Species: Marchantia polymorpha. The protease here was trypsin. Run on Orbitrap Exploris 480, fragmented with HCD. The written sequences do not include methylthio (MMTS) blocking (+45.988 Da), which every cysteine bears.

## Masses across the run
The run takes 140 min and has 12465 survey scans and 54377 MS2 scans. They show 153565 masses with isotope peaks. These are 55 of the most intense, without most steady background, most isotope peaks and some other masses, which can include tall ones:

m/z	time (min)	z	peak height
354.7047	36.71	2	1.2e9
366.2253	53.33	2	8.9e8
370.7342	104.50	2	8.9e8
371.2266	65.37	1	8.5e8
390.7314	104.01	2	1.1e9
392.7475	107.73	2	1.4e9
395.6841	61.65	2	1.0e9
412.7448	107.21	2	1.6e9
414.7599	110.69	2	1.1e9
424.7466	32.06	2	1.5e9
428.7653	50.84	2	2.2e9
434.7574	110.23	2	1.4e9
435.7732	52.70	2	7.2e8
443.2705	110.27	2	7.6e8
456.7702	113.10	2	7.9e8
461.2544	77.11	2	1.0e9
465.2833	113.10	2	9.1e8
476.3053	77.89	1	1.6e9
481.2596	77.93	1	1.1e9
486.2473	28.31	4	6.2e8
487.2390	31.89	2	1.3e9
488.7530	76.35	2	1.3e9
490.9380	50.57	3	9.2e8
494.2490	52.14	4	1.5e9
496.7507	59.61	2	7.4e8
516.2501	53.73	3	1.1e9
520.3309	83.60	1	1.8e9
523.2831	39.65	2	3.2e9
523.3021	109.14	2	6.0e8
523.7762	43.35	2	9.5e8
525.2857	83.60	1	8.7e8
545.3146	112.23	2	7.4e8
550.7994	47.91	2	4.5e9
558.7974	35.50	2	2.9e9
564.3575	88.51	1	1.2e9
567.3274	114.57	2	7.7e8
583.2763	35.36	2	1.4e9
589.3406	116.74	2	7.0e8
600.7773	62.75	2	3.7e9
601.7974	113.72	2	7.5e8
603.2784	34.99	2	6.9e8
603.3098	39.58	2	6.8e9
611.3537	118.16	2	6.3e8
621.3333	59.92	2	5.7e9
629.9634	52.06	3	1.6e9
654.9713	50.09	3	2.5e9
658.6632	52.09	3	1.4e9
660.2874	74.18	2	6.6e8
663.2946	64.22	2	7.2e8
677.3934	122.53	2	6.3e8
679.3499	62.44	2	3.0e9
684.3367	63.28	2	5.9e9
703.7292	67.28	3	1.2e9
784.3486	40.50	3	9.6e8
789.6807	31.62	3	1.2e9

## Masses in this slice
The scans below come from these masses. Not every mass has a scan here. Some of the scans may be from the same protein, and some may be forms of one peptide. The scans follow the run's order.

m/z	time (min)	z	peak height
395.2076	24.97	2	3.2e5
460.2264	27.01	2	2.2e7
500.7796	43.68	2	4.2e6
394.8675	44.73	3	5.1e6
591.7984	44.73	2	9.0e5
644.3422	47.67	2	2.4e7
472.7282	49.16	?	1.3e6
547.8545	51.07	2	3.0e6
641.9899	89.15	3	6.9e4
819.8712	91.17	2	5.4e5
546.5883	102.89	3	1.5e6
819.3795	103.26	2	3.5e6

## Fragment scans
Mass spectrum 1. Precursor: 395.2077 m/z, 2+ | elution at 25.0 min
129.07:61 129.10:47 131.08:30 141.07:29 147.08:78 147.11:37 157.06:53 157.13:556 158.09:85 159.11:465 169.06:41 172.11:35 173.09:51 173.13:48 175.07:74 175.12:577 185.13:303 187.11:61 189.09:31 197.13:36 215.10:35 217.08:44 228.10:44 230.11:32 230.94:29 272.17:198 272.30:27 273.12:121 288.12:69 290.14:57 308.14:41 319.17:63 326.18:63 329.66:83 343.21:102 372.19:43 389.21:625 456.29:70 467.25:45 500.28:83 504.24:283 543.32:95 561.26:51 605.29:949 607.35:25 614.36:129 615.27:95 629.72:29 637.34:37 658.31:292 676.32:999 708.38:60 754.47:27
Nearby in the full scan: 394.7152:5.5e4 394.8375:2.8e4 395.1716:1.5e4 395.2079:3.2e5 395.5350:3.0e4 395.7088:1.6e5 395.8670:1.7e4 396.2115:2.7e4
Match: IATDVDR (prob. 0.99)
Protein: Uncharacterized protein (AXG93_2278s1120, A0A176WHE8)
Fragment ions:
175.12,y1
290.14,y2
389.21,y3
504.24,y4
605.29,y5
676.32,y6
185.13,b2
158.09,y1-NH3
273.12,y2-NH3
372.19,y3-NH3
658.31,y6-H2O
329.66,y6-H2O 2+
157.13,a2
173.09,int. AT
187.11,int. DV-CO
189.09,int. TD-CO
215.10,int. DV
217.08,int. TD
288.12,int. ATD

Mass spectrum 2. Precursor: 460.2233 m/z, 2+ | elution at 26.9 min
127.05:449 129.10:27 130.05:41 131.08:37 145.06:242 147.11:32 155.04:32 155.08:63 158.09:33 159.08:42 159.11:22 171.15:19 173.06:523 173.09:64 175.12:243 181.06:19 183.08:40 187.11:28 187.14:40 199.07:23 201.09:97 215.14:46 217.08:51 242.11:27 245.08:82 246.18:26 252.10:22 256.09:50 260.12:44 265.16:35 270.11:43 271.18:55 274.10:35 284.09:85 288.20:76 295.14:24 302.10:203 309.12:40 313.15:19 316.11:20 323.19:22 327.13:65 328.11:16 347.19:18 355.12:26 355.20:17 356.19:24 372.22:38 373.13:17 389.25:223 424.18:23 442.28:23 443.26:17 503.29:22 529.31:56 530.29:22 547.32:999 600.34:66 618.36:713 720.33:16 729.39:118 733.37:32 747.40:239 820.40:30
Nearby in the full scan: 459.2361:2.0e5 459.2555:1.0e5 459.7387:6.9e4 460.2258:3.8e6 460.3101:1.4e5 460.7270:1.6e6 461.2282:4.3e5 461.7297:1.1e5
Match: GDEASATLR (prob. 0.90)
Protein: CP-type G domain-containing protein (AXG93_4697s1010, A0A176VR49)
Fragment ions:
175.12,y1
288.20,y2
389.25,y3
547.32,y5
618.36,y6
747.40,y7
173.06,b2
302.10,b3
373.13,b4
158.09,y1-NH3
271.18,y2-NH3
372.22,y3-NH3
442.28,y4-H2O
443.26,y4-NH3
529.31,y5-H2O
530.29,y5-NH3
265.16,y5-H2O 2+
600.34,y6-H2O
729.39,y7-H2O
155.04,b2-H2O
284.09,b3-H2O
355.12,b4-H2O
145.06,a2
274.10,a3
131.08,int. AS-CO
155.08,int. AT-H2O
159.08,int. AS
173.09,int. AT
183.08,int. EA-H2O
187.14,int. TL-CO
201.09,int. EA
215.14,int. TL
217.08,int. DE-CO
242.11,int. SAT-H2O
245.08,int. DE
260.12,int. SAT
316.11,int. DEA

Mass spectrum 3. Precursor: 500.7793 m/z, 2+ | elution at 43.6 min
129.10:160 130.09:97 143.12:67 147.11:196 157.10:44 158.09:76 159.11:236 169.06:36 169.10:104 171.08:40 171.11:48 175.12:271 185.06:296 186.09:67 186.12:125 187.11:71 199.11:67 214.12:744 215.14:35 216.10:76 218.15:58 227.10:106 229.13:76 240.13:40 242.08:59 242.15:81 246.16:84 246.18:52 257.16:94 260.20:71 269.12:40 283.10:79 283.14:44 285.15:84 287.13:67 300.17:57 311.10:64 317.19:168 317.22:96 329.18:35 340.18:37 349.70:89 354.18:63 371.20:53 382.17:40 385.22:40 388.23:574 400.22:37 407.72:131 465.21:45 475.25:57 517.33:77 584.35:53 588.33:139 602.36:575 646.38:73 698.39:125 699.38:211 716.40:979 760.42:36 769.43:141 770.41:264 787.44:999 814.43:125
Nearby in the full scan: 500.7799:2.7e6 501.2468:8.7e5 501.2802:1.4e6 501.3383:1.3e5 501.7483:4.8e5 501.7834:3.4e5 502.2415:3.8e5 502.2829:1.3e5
Match: GGVANTLAAAR (prob. 0.99)
Protein: CP-type G domain-containing protein (AXG93_4697s1010, A0A176VR49)
Fragment ions:
175.12,y1
246.16,y2
317.19,y3
388.23,y4
602.36,y6
716.40,y7
787.44,y8
214.12,b3
285.15,b4
158.09,y1-NH3
229.13,y2-NH3
300.17,y3-NH3
371.20,y4-NH3
584.35,y6-H2O
698.39,y7-H2O
699.38,y7-NH3
349.70,y7-H2O 2+
769.43,y8-H2O
770.41,y8-NH3
385.22,y8-H2O 2+
382.17,b5-NH3
186.12,a3
257.16,a4
129.10,int. GV-CO
143.12,int. VA-CO
157.10,int. GV
171.11,int. VA
186.09,int. AN
215.14,int. TL
216.10,int. NT
269.12,int. ANT-H2O
287.13,int. ANT
329.18,int. NTL
400.22,int. ANTL

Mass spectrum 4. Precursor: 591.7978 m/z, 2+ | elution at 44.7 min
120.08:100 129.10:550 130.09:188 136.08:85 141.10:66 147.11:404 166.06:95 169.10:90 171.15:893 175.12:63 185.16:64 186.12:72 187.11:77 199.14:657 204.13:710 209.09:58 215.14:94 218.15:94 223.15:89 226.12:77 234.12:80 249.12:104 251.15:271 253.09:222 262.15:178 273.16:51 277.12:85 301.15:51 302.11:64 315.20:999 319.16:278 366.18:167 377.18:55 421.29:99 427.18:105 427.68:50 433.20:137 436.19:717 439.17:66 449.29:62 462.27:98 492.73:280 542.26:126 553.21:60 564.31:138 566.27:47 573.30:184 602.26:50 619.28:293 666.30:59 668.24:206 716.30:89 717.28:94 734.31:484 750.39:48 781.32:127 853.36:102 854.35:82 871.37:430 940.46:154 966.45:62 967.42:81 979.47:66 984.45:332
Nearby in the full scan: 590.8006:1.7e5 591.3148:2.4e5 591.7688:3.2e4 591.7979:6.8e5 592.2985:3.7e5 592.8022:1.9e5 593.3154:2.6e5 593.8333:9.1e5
Match: VVLHDWNN[Deamidated]GK (prob. 0.99)
Protein: CP-type G domain-containing protein (AXG93_4697s1010, A0A176VR49)
Fragment ions:
147.11,y1
204.13,y2
319.16,y3
433.20,y4
619.28,y5
734.31,y6
871.37,y7
436.19,y7 2+
984.45,y8
492.73,y8 2+
542.26,y9 2+
199.14,b2
449.29,b4
564.31,b5
750.39,b6
979.47,b8
129.10,y1-H2O
130.09,y1-NH3
186.12,y2-H2O
187.11,y2-NH3
301.15,y3-H2O
602.26,y5-NH3
716.30,y6-H2O
717.28,y6-NH3
853.36,y7-H2O
854.35,y7-NH3
427.18,y7-H2O 2+
427.68,y7-NH3 2+
966.45,y8-H2O
967.42,y8-NH3
171.15,a2
421.29,a4
223.15,int. LH-CO
251.15,int. LH
253.09,int. HD
302.11,int. DW
366.18,int. LHD
439.17,int. HDW
553.21,int. HDWN

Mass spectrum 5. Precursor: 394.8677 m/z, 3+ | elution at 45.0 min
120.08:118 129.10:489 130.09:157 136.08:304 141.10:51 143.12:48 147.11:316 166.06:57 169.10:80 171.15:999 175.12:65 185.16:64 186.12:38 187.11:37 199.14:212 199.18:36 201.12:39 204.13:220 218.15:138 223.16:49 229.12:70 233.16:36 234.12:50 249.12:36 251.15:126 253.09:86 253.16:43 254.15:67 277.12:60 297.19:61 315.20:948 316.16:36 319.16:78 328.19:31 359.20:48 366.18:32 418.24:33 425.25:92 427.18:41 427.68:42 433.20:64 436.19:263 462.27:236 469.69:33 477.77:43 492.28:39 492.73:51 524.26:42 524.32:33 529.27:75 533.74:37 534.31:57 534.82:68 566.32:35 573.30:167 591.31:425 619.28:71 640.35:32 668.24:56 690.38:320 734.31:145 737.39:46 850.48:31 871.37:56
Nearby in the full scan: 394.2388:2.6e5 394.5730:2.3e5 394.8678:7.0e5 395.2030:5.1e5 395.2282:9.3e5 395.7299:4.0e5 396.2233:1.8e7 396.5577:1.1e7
Same neutral mass as scan 4, in a different charge state and at about the same time. Recurring here: scan 4's y2, y3, y4, y5, y6, y7, y7 2+ and y8 2+.
Match: VVLHDWNN[Deamidated]GK (prob. 0.99)
Protein: CP-type G domain-containing protein (AXG93_4697s1010, A0A176VR49)
Fragment ions:
147.11,y1
204.13,y2
319.16,y3
433.20,y4
619.28,y5
734.31,y6
871.37,y7
436.19,y7 2+
492.73,y8 2+
199.14,b2
129.10,y1-H2O
130.09,y1-NH3
186.12,y2-H2O
187.11,y2-NH3
427.18,y7-H2O 2+
171.15,a2
366.18,int. LHD
427.68,y7-H2O 2+ M+1

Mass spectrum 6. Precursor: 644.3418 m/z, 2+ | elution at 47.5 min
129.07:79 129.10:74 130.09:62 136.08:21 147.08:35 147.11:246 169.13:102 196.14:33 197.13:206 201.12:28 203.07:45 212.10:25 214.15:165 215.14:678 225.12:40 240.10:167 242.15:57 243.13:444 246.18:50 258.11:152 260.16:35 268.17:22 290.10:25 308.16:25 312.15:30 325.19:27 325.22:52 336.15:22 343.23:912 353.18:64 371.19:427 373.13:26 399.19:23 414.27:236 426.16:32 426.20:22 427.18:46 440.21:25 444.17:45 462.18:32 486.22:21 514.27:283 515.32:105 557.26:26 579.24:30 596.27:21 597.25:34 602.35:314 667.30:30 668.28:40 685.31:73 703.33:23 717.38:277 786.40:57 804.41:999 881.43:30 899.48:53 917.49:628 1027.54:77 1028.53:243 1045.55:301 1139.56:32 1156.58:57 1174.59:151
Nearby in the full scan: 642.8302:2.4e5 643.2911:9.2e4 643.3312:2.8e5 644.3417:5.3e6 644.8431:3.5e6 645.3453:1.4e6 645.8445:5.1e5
Match: IEQLSDSTAPVK (prob. 0.99)
Protein: CP-type G domain-containing protein (AXG93_4697s1010, A0A176VR49)
Fragment ions:
147.11,y1
246.18,y2
343.23,y3
414.27,y4
515.32,y5
602.35,y6
717.38,y7
804.41,y8
917.49,y9
1045.55,y10
1174.59,y11
243.13,b2
371.19,b3
129.10,y1-H2O
130.09,y1-NH3
325.22,y3-H2O
786.40,y8-H2O
899.48,y9-H2O
1027.54,y10-H2O
1028.53,y10-NH3
514.27,y10-H2O 2+
1156.58,y11-H2O
225.12,b2-H2O
353.18,b3-H2O
215.14,a2
169.13,int. PV-CO
197.13,int. PV
201.12,int. LS
203.07,int. SD
214.15,int. QL-CO
240.10,int. EQ-H2O
242.15,int. QL
258.11,int. EQ
268.17,int. APV
290.10,int. SDS

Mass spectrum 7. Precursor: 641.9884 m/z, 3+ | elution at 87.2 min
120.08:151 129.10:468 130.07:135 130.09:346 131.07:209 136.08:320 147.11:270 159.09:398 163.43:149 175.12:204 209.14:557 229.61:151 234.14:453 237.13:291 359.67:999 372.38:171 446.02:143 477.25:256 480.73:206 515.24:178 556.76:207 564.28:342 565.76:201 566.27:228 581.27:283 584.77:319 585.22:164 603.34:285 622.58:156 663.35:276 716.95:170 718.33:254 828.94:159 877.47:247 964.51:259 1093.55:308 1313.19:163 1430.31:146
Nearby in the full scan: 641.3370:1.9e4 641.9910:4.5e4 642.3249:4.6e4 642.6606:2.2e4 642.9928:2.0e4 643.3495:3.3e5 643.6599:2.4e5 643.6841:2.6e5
Match: HVNTEHLESTIVSGWSK (prob. 0.99)
Protein: CP-type G domain-containing protein (AXG93_4697s1010, A0A176VR49)
Fragment ions:
147.11,y1
234.14,y2
477.25,y4
564.28,y5
663.35,y6
877.47,y8
964.51,y9
1093.55,y10
237.13,b2
581.27,b5
718.33,b6
359.67,b6 2+
480.73,b8 2+
129.10,y1-H2O
130.09,y1-NH3
515.24,b9-H2O 2+
565.76,b10-H2O 2+
209.14,a2
159.09,immonium W
566.27,b10-H2O 2+ M+1

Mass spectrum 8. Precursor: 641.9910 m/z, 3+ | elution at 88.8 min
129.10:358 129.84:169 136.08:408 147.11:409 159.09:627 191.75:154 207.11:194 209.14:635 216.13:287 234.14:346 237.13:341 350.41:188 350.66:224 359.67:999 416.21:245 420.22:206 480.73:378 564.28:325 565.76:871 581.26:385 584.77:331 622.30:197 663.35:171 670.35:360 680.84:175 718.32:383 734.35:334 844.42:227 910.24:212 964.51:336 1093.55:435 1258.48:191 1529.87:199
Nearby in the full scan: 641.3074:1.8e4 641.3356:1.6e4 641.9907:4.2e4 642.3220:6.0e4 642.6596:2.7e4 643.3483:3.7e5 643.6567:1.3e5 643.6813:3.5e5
Same precursor as scan 7, but 2 min later. Shared peaks include scan 7's b6 2+, b8 2+, y1, y2, y5, y6, y9 and y10.
Match: HVNTEHLESTIVSGWSK (prob. 0.99)
Protein: CP-type G domain-containing protein (AXG93_4697s1010, A0A176VR49)
Fragment ions:
147.11,y1
234.14,y2
420.22,y3
564.28,y5
663.35,y6
964.51,y9
1093.55,y10
844.42,y15 2+
237.13,b2
581.26,b5
718.32,b6
359.67,b6 2+
416.21,b7 2+
480.73,b8 2+
680.84,b12 2+
129.10,y1-H2O
216.13,y2-H2O
350.66,b6-H2O 2+
565.76,b10-H2O 2+
622.30,b11-H2O 2+
209.14,a2
159.09,immonium W

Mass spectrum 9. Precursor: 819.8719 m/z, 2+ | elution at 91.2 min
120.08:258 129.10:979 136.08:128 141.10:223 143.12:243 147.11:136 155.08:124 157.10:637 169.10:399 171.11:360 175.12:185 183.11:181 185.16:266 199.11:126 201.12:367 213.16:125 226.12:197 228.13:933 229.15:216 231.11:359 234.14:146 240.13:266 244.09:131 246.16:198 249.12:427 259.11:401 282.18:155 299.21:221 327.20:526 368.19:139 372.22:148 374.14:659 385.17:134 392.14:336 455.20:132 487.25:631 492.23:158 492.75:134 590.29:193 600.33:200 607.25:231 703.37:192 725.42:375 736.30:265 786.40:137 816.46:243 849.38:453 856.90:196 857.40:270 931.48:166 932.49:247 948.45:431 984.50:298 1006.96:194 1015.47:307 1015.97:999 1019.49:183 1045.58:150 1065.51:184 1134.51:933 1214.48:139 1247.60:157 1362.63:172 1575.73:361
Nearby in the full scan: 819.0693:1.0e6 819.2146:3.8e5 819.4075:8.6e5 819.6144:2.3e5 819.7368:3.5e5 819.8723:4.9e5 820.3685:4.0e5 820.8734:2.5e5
Match: EFDIN[Deamidated]AVLEDEESK (prob. 0.99)
Protein: CP-type G domain-containing protein (AXG93_4697s1010, A0A176VR49)
Fragment ions:
147.11,y1
234.14,y2
492.23,y4
607.25,y5
736.30,y6
849.38,y7
948.45,y8
1019.49,y9
1134.51,y10
1247.60,y11
1362.63,y12
392.14,b3
129.10,y1-H2O
259.11,b2-H2O
374.14,b3-H2O
1015.47,b9-NH3
249.12,a2
120.08,immonium F

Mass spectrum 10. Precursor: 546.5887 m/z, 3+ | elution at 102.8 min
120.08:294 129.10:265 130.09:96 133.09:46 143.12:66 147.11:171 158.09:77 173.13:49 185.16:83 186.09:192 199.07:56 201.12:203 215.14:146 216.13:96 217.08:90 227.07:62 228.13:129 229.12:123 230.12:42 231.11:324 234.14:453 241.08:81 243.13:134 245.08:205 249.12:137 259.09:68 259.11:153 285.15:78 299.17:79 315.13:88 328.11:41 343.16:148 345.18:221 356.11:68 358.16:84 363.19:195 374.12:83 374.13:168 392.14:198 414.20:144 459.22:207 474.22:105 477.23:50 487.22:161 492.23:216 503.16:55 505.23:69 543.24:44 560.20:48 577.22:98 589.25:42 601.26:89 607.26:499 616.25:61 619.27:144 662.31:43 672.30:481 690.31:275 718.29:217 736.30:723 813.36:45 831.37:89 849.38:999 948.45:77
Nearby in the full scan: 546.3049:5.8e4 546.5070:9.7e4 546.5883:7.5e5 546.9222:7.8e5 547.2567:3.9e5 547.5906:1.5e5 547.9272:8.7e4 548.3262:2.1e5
Against scan 9, the neutral mass is about 0.98 Da lighter. Recurring here: that scan's b3, y1, y2, y4, y5, y6, y7 and y8.
Match: EFDINAVLEDEESK (prob. 0.99)
Protein: CP-type G domain-containing protein (AXG93_4697s1010, A0A176VR49)
Fragment ions:
147.11,y1
234.14,y2
363.19,y3
492.23,y4
607.26,y5
736.30,y6
849.38,y7
948.45,y8
392.14,b3
505.23,b4
619.27,b5
690.31,b6
129.10,y1-H2O
130.09,y1-NH3
216.13,y2-H2O
345.18,y3-H2O
474.22,y4-H2O
589.25,y5-H2O
718.29,y6-H2O
831.37,y7-H2O
259.11,b2-H2O
374.13,b3-H2O
487.22,b4-H2O
601.26,b5-H2O
672.30,b6-H2O
249.12,a2
477.23,a4
662.31,a6
158.09,int. NA-CO
186.09,int. NA
199.07,int. ES-H2O
201.12,int. DI-CO
215.14,int. LE-CO
217.08,int. ES
227.07,int. ED-H2O
228.13,int. IN
229.12,int. DI
241.08,int. EE-H2O
243.13,int. LE
245.08,int. ED
259.09,int. EE
285.15,int. NAV
299.17,int. INA
343.16,int. DIN
356.11,int. EDE-H2O
358.16,int. LED
374.12,int. EDE
414.20,int. DINA
503.16,int. EDEE
120.08,immonium F

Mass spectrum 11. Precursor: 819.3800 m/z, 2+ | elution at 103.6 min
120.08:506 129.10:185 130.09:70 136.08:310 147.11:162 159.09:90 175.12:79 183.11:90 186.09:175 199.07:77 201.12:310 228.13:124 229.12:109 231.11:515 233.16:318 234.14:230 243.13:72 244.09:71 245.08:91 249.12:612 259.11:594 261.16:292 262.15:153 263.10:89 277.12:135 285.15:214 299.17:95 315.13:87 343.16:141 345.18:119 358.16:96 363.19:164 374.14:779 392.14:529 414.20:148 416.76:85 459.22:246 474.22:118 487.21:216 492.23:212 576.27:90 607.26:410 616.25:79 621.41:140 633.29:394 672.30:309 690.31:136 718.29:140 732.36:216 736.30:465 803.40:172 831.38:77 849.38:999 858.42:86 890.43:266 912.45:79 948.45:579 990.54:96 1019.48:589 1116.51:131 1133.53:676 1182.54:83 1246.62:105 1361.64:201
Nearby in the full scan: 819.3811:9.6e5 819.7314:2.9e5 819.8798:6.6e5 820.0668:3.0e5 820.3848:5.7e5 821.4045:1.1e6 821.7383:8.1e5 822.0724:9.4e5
The same neutral mass as scan 10, in a different charge state. The peaks in common include that scan's y1, y2, y3, y4, y5, y6, y7 and y8.
Match: EFDINAVLEDEESK (prob. 0.99)
Protein: CP-type G domain-containing protein (AXG93_4697s1010, A0A176VR49)
Fragment ions:
147.11,y1
234.14,y2
363.19,y3
492.23,y4
607.26,y5
736.30,y6
849.38,y7
948.45,y8
1019.48,y9
1133.53,y10
1246.62,y11
1361.64,y12
277.12,b2
392.14,b3
690.31,b6
129.10,y1-H2O
130.09,y1-NH3
345.18,y3-H2O
474.22,y4-H2O
718.29,y6-H2O
831.38,y7-H2O
1116.51,y10-NH3
259.11,b2-H2O
374.14,b3-H2O
487.21,b4-H2O
672.30,b6-H2O
249.12,a2
186.09,int. NA
201.12,int. DI-CO
228.13,int. IN
229.12,int. DI
243.13,int. LE
245.08,int. ED
263.10,int. FD
285.15,int. NAV
299.17,int. INA
343.16,int. DIN
358.16,int. LED
414.20,int. DINA
120.08,immonium F

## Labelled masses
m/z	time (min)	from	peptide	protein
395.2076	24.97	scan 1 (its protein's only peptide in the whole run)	IATDVDR	Uncharacterized protein (A0A176WHE8) (rests on one peptide)
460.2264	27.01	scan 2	GDEASATLR	CP-type G domain-containing protein (A0A176VR49)
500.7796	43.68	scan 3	GGVANTLAAAR	CP-type G domain-containing protein (A0A176VR49)
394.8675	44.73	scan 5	VVLHDWNN[Deamidated]GK	CP-type G domain-containing protein (A0A176VR49)
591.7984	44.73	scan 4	VVLHDWNN[Deamidated]GK	CP-type G domain-containing protein (A0A176VR49)
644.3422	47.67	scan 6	IEQLSDSTAPVK	CP-type G domain-containing protein (A0A176VR49)
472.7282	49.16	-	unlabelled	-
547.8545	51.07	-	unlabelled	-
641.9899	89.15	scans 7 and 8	HVNTEHLESTIVSGWSK	CP-type G domain-containing protein (A0A176VR49)
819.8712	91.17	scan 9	EFDIN[Deamidated]AVLEDEESK	CP-type G domain-containing protein (A0A176VR49)
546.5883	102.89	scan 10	EFDINAVLEDEESK	CP-type G domain-containing protein (A0A176VR49)
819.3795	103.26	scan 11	EFDINAVLEDEESK	CP-type G domain-containing protein (A0A176VR49)

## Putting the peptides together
- Scans 2, 3, 4, 5, 6, 7, 8, 9, 10 and 11: 6 peptides of CP-type G domain-containing protein (AXG93_4697s1010, A0A176VR49). These scans cover residues 338-346, 351-362, 402-422 and 433-463 of its 520 residues.